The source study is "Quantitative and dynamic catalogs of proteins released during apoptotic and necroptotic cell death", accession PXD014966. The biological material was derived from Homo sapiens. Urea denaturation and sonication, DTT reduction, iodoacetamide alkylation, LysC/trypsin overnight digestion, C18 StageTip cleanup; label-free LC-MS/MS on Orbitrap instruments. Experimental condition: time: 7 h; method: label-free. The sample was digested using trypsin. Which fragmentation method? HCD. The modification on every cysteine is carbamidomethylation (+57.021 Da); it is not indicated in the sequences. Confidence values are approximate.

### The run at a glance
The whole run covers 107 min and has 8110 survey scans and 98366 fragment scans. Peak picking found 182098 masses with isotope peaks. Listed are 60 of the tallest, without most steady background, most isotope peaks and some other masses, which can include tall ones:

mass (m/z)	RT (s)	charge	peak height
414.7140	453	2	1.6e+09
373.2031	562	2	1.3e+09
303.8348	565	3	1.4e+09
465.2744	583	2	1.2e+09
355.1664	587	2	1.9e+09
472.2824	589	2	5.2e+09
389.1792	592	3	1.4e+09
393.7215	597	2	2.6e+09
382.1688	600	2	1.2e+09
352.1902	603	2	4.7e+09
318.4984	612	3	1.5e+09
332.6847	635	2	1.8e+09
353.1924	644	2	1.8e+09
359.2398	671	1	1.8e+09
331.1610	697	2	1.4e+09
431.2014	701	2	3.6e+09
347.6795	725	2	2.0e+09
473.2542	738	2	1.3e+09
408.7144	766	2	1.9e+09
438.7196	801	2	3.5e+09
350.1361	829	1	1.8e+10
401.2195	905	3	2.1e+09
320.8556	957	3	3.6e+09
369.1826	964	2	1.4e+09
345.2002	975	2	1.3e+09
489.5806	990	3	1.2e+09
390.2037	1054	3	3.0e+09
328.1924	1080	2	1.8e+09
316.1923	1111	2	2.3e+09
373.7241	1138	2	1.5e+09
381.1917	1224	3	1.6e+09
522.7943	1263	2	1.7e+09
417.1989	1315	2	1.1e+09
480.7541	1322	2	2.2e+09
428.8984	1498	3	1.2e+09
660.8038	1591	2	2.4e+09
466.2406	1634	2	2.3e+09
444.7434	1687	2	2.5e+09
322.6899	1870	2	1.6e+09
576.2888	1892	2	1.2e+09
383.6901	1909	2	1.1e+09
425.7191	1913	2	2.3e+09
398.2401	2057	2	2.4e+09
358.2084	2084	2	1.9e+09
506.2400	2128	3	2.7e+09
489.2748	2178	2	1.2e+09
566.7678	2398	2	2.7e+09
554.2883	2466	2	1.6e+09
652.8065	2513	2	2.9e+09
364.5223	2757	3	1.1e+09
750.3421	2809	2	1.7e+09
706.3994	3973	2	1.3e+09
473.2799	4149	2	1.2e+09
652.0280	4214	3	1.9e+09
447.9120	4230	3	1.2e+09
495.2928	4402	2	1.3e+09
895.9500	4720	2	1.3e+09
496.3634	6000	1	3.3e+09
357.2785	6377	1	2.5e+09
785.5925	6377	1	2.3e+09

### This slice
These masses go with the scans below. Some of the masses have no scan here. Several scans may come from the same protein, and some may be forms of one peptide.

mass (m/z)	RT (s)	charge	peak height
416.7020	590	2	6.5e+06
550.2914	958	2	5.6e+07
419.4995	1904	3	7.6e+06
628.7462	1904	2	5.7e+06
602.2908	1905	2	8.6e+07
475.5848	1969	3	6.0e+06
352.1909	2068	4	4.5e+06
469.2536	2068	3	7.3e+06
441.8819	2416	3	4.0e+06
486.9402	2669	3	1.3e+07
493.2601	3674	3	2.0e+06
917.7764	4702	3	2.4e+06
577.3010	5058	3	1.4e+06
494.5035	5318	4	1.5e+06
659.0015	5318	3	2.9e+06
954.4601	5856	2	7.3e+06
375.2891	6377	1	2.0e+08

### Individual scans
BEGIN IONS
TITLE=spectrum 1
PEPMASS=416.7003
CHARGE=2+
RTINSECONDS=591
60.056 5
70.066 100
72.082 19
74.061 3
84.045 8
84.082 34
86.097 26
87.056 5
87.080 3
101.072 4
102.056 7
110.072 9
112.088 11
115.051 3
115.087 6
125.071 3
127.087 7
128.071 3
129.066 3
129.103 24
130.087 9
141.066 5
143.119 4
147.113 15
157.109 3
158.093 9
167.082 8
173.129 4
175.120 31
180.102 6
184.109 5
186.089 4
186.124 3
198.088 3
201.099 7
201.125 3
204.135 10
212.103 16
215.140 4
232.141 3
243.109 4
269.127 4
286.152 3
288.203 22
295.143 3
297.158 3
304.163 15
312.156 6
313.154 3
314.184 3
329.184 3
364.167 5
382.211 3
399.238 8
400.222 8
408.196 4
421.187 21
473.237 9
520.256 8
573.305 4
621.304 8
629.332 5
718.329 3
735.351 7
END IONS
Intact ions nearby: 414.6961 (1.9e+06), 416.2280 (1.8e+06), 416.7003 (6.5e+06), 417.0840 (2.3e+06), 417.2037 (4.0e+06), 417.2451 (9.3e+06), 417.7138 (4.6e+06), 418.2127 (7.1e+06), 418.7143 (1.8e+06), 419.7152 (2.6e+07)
Candidate peptides:
* PNTVGCGK (probable)
From: La-related protein 4B (LARP4B, Q92615)
What each peak is: 70.066 immonium P; 72.082 immonium V; 74.061 immonium T; 84.082 immonium K-NH3; 87.056 immonium N; 129.103 y1-H2O; 130.087 y1-NH3; 147.113 y1; 184.109 a2; 186.124 y2-H2O; 204.135 y2; 212.103 b2; 295.143 b3-H2O; 313.154 b3; 364.167 y3; 421.187 y4; 520.256 y5; 621.304 y6; 735.351 y7

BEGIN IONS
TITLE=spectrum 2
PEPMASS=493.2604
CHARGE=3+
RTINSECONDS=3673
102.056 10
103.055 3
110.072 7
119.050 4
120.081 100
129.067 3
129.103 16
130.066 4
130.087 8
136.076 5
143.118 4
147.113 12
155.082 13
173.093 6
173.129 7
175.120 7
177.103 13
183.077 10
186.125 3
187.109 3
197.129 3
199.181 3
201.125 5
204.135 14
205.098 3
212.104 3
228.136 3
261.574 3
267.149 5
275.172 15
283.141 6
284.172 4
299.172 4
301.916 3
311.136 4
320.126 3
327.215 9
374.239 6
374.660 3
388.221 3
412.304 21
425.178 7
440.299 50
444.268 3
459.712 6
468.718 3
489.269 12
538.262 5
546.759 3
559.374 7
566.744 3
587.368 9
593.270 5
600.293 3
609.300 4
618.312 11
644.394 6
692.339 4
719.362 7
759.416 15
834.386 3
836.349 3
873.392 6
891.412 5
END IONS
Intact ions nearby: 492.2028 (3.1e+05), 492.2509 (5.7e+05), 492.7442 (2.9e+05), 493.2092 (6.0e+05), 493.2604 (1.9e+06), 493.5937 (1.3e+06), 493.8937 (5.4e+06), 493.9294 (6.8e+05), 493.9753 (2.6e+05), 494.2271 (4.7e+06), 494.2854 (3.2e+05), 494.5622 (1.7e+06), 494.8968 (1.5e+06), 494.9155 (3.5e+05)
Candidate peptides:
* RLGIFGDTEDVAGK (confident)
From: Sarcoplasmic/endoplasmic reticulum calcium ATPase 3 (ATP2A3, Q93084)
What each peak is: 102.056 immonium E; 120.081 immonium F; 129.067 internal AG; 129.103 y1-H2O; 130.087 y1-NH3; 147.113 y1; 177.103 internal FG-CO; 186.125 y2-H2O; 187.109 y2-NH3; 204.135 y2; 205.098 internal FG; 228.136 internal VAG; 275.172 y3; 320.126 internal FGD; 327.215 b3; 374.239 y4; 412.304 a4; 440.299 b4; 489.269 y5; 559.374 a5; 587.368 b5; 618.312 y6; 644.394 b6; 719.362 y7; 759.416 b7; 834.386 y8; 873.392 y9-H2O; 891.412 y9

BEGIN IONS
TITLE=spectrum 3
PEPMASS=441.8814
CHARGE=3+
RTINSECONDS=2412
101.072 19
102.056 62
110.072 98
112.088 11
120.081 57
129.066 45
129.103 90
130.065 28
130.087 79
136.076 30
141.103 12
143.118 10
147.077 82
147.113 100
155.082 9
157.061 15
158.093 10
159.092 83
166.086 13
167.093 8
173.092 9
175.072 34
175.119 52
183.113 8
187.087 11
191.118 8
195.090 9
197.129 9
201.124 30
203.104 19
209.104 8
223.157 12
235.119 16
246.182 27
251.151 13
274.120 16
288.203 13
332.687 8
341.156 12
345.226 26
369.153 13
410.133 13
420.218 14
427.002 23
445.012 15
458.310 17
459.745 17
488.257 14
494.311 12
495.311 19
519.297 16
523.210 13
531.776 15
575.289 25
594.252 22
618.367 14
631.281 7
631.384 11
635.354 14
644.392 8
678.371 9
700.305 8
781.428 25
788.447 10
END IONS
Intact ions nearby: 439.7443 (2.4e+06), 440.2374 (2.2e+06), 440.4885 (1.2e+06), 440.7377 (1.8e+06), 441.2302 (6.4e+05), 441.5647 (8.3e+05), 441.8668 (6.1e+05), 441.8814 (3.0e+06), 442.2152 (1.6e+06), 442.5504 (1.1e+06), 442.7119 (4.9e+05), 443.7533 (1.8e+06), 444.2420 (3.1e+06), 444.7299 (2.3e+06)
Candidate peptides:
* SSSSGHYVSWVK (confident)
From: Ubiquitin carboxyl-terminal hydrolase 14 (USP14, P54578)
What each peak is: 110.072 immonium H; 129.103 y1-H2O; 130.087 y1-NH3; 136.076 immonium Y; 147.077 a2; 147.113 y1; 157.061 b2-H2O; 159.092 immonium W; 167.093 internal GH-CO; 175.072 b2; 195.090 internal GH; 246.182 y2; 274.120 internal SW; 369.153 internal SSGH; 459.745 y7 2+; 488.257 y8 2+; 519.297 y4; 531.776 y9 2+; 575.289 y10 2+; 618.367 y5; 781.428 y6

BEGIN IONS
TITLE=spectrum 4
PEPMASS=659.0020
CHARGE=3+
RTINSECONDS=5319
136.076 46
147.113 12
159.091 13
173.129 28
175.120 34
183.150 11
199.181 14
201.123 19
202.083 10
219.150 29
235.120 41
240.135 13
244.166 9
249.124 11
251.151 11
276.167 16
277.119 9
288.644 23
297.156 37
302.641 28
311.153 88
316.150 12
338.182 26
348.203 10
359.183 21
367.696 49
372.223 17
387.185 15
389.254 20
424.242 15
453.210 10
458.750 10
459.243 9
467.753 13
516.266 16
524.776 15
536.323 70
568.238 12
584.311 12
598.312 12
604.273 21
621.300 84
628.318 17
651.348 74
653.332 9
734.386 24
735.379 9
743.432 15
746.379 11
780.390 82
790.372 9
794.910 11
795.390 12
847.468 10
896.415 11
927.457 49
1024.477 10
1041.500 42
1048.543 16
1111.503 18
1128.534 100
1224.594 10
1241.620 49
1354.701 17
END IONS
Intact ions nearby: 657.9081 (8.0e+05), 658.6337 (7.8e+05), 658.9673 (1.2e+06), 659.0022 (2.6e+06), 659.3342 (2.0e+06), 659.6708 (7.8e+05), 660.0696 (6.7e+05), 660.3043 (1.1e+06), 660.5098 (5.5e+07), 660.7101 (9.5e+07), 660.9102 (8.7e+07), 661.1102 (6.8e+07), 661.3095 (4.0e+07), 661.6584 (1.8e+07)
Candidate peptides:
* KEEPHLLSNFEDFLTR (confident)
From: EF-hand calcium-binding domain-containing protein 4B (CRACR2A, Q9BSW2)
What each peak is: 173.129 internal LS-CO; 175.120 y1; 201.123 internal LS; 202.083 internal SN; 235.120 internal PH; 240.135 b2-H2O; 249.124 internal FE-CO; 251.151 internal HL; 276.167 y2; 277.119 internal FE; 302.641 b5-NH3 2+; 311.153 b5 2+; 348.203 internal PHL; 359.183 b6-NH3 2+; 367.696 b6 2+; 372.223 y3-NH3; 387.185 b3; 389.254 y3; 424.242 b7 2+; 458.750 b8-H2O 2+; 459.243 b8-NH3 2+; 467.753 b8 2+; 516.266 b9-NH3 2+; 524.776 b9 2+; 536.323 y4; 598.312 b10 2+; 604.273 b5-NH3; 621.300 b5; 651.348 y5; 653.332 p-NH3 3+; 734.386 b6; 746.379 y12 2+; 780.390 y6; 794.910 y13 2+; 847.468 b7; 927.457 y7; 1024.477 y8-NH3; 1041.500 y8; 1048.543 b9; 1111.503 y9-NH3; 1128.534 y9; 1224.594 y10-NH3; 1241.620 y10; 1354.701 y11

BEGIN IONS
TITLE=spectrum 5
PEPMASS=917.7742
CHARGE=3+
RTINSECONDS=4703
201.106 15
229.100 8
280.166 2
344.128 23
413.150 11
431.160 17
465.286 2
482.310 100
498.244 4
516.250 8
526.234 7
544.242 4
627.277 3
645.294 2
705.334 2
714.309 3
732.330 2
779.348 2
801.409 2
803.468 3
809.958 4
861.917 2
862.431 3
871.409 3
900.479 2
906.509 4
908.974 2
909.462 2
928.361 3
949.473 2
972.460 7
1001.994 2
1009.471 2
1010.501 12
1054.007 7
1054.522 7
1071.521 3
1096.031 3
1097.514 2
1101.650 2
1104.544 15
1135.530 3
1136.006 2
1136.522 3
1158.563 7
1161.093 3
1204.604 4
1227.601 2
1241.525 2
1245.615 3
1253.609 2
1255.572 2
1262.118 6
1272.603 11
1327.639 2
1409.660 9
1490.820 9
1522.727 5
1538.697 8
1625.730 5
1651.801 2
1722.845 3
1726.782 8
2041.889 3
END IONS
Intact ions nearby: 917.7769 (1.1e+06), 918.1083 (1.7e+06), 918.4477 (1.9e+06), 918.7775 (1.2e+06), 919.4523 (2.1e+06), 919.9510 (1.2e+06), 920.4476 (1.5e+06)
Candidate peptides:
* PMDSITSPSIAELHNSVTNCDPPLR (confident)
From: Zinc finger E-box-binding homeobox 2 (ZEB2, O60315)
What each peak is: 201.106 a2; 229.100 b2; 344.128 b3; 413.150 b4-H2O; 431.160 b4; 465.286 y4-NH3; 482.310 y4; 516.250 a5; 526.234 b5-H2O; 544.242 b5; 627.277 b6-H2O; 645.294 b6; 705.334 y12 2+; 714.309 b7-H2O; 732.330 b7; 861.917 y15 2+; 871.409 y7; 909.462 y16-H2O 2+; 972.460 y8; 1001.994 y18-NH3 2+; 1010.501 y18 2+; 1054.007 y19 2+; 1071.521 y9; 1096.031 y20-NH3 2+; 1104.544 y20 2+; 1158.563 y10; 1161.093 y21 2+; 1204.604 y22 2+; 1253.609 y23-NH3 2+; 1255.572 y11-NH3; 1262.118 y23 2+; 1272.603 y11; 1327.639 y24 2+; 1409.660 y12; 1522.727 y13; 1651.801 y14; 1722.845 y15

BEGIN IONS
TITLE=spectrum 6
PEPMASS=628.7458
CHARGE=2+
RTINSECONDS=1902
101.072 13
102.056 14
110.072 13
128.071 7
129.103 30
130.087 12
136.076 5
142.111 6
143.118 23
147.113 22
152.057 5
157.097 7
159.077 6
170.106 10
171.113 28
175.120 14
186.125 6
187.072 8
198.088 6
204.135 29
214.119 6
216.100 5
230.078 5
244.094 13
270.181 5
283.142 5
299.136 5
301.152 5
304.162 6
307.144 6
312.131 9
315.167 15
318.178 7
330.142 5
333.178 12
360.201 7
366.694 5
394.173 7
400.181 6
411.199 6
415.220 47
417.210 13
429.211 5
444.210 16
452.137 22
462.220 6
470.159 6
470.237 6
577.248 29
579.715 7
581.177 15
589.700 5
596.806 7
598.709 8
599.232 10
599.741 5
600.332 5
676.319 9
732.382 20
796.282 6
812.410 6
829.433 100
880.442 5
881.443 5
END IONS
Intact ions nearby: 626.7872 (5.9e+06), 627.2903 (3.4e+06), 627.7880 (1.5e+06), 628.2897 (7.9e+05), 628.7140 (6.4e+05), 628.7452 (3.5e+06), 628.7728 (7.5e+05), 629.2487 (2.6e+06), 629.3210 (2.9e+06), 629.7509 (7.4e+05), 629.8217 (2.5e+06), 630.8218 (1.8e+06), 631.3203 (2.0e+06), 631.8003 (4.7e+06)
Candidate peptides:
* VAVEEVDEEGK, carrying an iron(III) ion in place of three protons (+52.911 Da) at an undetermined site (probable)
From: Prelamin-A/C (LMNA, P02545)
What each peak is: 102.056 immonium E; 129.103 y1-H2O; 130.087 y1-NH3; 143.118 a2; 147.113 y1; 171.113 b2; 186.125 y2-H2O; 204.135 y2; 270.181 b3; 315.167 y3-H2O; 333.178 y3; 444.210 y4-H2O; 452.137 b4; 462.220 y4; 577.248 y5; 581.177 b5; 676.319 y6

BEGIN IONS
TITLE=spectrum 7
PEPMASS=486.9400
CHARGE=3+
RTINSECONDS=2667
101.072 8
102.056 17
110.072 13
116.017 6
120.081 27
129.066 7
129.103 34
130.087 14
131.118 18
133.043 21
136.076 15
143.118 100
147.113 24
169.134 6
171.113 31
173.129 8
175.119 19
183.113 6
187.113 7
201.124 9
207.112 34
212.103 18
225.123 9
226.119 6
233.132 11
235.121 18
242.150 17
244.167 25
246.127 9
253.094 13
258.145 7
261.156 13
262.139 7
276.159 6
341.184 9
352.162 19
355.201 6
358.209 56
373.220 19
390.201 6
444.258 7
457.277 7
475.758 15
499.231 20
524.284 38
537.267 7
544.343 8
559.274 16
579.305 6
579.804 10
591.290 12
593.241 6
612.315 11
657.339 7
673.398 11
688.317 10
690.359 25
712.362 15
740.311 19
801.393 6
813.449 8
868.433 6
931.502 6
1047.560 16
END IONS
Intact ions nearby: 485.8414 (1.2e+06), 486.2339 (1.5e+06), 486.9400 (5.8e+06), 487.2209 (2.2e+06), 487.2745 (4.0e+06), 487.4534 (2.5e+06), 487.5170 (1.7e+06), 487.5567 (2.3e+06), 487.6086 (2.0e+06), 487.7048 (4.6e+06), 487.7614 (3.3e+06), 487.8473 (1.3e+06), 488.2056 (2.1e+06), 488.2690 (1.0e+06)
Candidate peptides:
* AVLQPHENIVPNK (confident)
From: Zinc finger E-box-binding homeobox 2 (ZEB2, O60315)
What each peak is: 101.072 immonium Q; 102.056 immonium E; 110.072 immonium H; 129.103 y1-H2O; 130.087 y1-NH3; 143.118 a2; 147.113 y1; 171.113 b2; 261.156 y2; 341.184 y3-NH3; 358.209 y3; 457.277 y4; 475.758 y8 2+; 524.284 y9 2+; 579.305 y10-H2O 2+; 579.804 y10-NH3 2+; 591.290 internal PHENI; 690.359 internal PHENIV; 813.449 y7; 1047.560 y9

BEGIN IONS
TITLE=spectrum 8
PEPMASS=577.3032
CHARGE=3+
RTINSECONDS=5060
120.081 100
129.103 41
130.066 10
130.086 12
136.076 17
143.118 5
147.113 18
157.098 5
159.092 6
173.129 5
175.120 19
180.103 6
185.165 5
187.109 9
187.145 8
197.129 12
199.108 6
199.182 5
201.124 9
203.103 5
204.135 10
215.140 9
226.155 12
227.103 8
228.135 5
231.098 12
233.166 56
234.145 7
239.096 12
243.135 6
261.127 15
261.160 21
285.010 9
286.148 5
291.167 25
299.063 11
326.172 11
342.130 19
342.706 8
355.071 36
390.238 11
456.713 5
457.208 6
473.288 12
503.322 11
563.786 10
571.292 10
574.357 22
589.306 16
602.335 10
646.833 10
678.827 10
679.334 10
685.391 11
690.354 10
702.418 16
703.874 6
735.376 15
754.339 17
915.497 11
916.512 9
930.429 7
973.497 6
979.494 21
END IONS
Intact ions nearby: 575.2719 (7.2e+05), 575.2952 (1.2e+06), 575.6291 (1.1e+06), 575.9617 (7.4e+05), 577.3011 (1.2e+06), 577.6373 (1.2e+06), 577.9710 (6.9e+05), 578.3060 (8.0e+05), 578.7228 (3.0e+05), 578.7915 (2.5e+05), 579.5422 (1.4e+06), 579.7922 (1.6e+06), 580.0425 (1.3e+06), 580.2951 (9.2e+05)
Candidate peptides:
* LFITEFPKPEFM(ox)SK (confident)
From: 5'-AMP-activated protein kinase subunit gamma-1 (PRKAG1, P54619)
What each peak is: 120.081 immonium F; 129.103 y1-H2O; 130.086 y1-NH3; 147.113 y1; 233.166 a2; 234.145 y2; 261.160 b2; 563.786 y9 2+; 571.292 p-H2O 3+; 646.833 y11-CH4SO 2+; 678.827 y11 2+; 679.334 y11 2+ isotope; 735.376 y12 2+; 754.339 y6; 915.497 y8-CH4SO; 979.494 y8

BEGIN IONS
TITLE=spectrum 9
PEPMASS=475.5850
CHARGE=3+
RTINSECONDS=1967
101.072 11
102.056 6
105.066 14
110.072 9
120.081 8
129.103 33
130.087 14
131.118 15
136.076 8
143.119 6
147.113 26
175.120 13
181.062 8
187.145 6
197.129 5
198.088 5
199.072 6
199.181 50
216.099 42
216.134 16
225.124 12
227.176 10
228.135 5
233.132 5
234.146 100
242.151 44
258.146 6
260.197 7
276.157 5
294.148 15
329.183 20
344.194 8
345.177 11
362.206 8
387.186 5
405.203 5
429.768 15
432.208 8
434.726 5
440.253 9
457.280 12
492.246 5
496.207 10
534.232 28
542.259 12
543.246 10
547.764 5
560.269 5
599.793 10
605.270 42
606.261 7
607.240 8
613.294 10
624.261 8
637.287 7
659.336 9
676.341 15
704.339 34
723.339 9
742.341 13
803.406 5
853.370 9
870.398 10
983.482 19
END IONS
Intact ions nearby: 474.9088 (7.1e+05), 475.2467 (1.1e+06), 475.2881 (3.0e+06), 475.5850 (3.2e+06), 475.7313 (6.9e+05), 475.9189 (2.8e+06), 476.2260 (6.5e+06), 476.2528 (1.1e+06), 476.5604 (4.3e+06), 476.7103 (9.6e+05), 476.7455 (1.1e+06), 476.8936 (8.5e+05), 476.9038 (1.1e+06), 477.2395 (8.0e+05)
Candidate peptides:
* IISQLQEAHEEK (confident)
From: EF-hand calcium-binding domain-containing protein 4B (CRACR2A, Q9BSW2)
What each peak is: 101.072 immonium Q; 102.056 immonium E; 110.072 immonium H; 129.103 y1-H2O; 130.087 y1-NH3; 147.113 y1; 199.181 a2; 227.176 b2; 258.146 y2-H2O; 276.157 y2; 329.183 internal ISQ; 387.186 y3-H2O; 405.203 y3; 492.246 y8 2+; 542.259 y4; 547.764 y9-NH3 2+; 599.793 y10 2+; 613.294 y5; 742.341 y6; 853.370 y7-NH3; 870.398 y7; 983.482 y8
Probably co-isolated: RFDDAVVQSDM(ox)K [z=3] - 294.148 y2; 496.207 y4; 534.232 b4; 605.270 b5; 704.339 b6; 723.339 y6; 803.406 b7

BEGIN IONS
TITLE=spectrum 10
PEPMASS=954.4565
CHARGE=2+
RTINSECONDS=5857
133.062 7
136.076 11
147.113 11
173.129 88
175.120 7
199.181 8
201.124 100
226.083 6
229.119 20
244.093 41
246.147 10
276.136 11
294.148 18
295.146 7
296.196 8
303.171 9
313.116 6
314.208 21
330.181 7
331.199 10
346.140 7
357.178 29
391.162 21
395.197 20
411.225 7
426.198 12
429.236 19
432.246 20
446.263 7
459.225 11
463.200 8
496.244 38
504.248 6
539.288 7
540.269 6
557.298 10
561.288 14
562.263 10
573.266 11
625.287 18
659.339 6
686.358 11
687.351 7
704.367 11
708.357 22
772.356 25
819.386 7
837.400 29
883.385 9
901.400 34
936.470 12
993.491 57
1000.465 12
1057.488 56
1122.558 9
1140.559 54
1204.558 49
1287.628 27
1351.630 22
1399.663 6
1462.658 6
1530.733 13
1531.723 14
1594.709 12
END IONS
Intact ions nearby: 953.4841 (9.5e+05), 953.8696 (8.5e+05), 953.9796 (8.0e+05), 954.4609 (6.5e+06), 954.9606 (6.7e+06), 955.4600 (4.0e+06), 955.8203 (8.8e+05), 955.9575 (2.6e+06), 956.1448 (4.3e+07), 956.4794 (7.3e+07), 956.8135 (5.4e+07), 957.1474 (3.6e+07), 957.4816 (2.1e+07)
Candidate peptides:
* SLIDQFFGVEFETTM(ox)K (confident)
From: Ubiquitin carboxyl-terminal hydrolase 14 (USP14, P54578)
What each peak is: 147.113 y1; 173.129 a2; 201.124 b2; 229.119 internal ID; 244.093 internal DQ; 276.136 y2-H2O; 294.148 y2; 295.146 internal FF; 296.196 b3-H2O; 314.208 b3; 331.199 y3-CH4SO; 357.178 internal IDQ; 391.162 internal DQF; 395.197 y3; 411.225 b4-H2O; 429.236 b4; 432.246 y4-CH4SO; 496.244 y4; 504.248 internal IDQF; 539.288 b5-H2O; 540.269 b5-NH3; 557.298 b5; 561.288 y5-CH4SO; 625.287 y5; 686.358 b6-H2O; 704.367 b6; 708.357 y6-CH4SO; 772.356 y6; 837.400 y7-CH4SO; 883.385 y7-H2O; 901.400 y7; 936.470 y8-CH4SO; 993.491 y9-CH4SO; 1000.465 y8; 1057.488 y9; 1140.559 y10-CH4SO; 1204.558 y10; 1287.628 y11-CH4SO; 1351.630 y11; 1462.658 y12-NH3; 1594.709 y13

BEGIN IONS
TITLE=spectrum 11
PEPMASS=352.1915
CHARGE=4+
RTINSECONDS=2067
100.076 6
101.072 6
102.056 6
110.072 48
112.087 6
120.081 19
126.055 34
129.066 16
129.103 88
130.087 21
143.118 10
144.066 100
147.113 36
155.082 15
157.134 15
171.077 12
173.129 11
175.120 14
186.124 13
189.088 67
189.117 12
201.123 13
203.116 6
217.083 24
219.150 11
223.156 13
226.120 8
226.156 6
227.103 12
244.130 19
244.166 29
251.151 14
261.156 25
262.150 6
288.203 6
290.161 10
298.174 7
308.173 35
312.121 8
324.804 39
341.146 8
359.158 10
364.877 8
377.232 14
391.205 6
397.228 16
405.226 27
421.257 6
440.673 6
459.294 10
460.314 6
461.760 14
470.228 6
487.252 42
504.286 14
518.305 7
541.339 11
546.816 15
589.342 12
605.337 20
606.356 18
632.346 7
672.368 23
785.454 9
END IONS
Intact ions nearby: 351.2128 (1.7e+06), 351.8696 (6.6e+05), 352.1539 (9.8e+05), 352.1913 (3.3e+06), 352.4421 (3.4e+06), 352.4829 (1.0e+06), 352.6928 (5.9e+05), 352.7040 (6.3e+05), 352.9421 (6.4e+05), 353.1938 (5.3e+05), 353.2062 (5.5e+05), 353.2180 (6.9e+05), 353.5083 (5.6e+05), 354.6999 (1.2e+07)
Candidate peptides:
* DTPGLHIGKPENK (confident)
From: Short/branched chain specific acyl-CoA dehydrogenase, mitochondrial (ACADSB, P45954)
What each peak is: 102.056 immonium E; 110.072 immonium H; 129.103 y1-H2O; 130.087 y1-NH3; 147.113 y1; 189.088 a2; 217.083 b2; 244.130 y4 2+; 261.156 y2; 298.174 y11 4+; 308.173 internal GLH; 341.146 internal PEN; 364.877 y10 3+; 397.228 y11 3+; 405.226 internal PGLH; 421.257 internal GLHI; 461.760 y8 2+; 470.228 y4-NH3; 487.252 y4; 518.305 y9 2+; 546.816 y10 2+; 672.368 y6; 785.454 y7

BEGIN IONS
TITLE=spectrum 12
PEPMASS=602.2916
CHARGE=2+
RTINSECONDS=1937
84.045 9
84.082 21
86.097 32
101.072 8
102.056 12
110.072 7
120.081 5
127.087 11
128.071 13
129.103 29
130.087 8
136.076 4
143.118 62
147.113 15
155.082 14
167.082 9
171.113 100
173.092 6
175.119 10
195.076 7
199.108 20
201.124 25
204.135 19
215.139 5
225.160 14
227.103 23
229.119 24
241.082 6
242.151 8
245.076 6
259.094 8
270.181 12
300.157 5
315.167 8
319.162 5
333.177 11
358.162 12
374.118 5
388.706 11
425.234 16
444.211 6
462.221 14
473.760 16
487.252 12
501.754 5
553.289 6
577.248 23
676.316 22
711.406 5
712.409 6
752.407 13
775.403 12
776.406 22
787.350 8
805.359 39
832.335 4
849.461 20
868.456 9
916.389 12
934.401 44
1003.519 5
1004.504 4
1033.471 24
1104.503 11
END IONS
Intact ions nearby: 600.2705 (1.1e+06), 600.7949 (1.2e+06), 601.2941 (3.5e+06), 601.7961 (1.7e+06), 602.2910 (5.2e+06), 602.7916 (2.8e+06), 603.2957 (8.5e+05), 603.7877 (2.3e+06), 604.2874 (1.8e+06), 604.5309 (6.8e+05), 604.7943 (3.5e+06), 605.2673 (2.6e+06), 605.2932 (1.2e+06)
Relative to scan 6, the neutral mass is about 52.91 Da lighter. The peaks in common include scan 6's b2, b3, y1, y2, y3, y4, y5 and y6.
Candidate peptides:
* VAVEEVDEEGK (confident)
From: Prelamin-A/C (LMNA, P02545)
What each peak is: 84.045 immonium E-H2O; 84.082 immonium K-NH3; 102.056 immonium E; 129.103 y1-H2O; 130.087 y1-NH3; 143.118 a2; 147.113 y1; 171.113 b2; 201.124 internal VE-CO; 204.135 y2; 229.119 internal VE; 241.082 internal EE-H2O; 245.076 internal DE; 259.094 internal EE; 270.181 b3; 300.157 internal AVE; 315.167 y3-H2O; 333.177 y3; 358.162 internal VEE; 374.118 internal DEE; 444.211 y4-H2O; 462.221 y4; 577.248 y5; 676.316 y6; 787.350 y7-H2O; 805.359 y7; 916.389 y8-H2O; 934.401 y8; 1033.471 y9; 1104.503 y10

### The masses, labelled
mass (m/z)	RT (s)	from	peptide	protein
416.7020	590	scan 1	PNTVGCGK	LARP4B
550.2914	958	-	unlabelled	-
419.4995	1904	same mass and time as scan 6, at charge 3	VAVEEVDEEGK plus an iron(III) ion in place of three protons (+52.911 Da), site not determined	LMNA
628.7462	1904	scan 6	VAVEEVDEEGK and an iron(III) ion in place of three protons (+52.911 Da), position not fixed by the fragments	LMNA
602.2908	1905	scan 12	VAVEEVDEEGK	LMNA
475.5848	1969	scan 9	IISQLQEAHEEK	CRACR2A
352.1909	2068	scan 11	DTPGLHIGKPENK	ACADSB
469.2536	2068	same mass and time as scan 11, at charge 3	DTPGLHIGKPENK	ACADSB
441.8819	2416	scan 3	SSSSGHYVSWVK	USP14
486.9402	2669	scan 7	AVLQPHENIVPNK	ZEB2
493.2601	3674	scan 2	RLGIFGDTEDVAGK	ATP2A3
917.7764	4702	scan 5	PMDSITSPSIAELHNSVTNCDPPLR	ZEB2
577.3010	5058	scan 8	LFITEFPKPEFM(ox)SK	PRKAG1
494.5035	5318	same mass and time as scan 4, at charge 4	KEEPHLLSNFEDFLTR	CRACR2A
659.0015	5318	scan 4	KEEPHLLSNFEDFLTR	CRACR2A
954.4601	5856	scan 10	SLIDQFFGVEFETTM(ox)K	USP14
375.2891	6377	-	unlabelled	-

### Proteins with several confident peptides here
- Scans 3 and 10: 2 peptides of Ubiquitin carboxyl-terminal hydrolase 14 (USP14, P54578). These scans cover residues 241-256 and 430-441 of its 494 residues.
- Scans 4 and 9: 2 peptides of EF-hand calcium-binding domain-containing protein 4B (CRACR2A, Q9BSW2). These scans cover residues 188-215 of its 731 residues.
- Scans 5 and 7: 2 peptides of Zinc finger E-box-binding homeobox 2 (ZEB2, O60315). These scans cover residues 612-624 and 735-759 of its 1214 residues.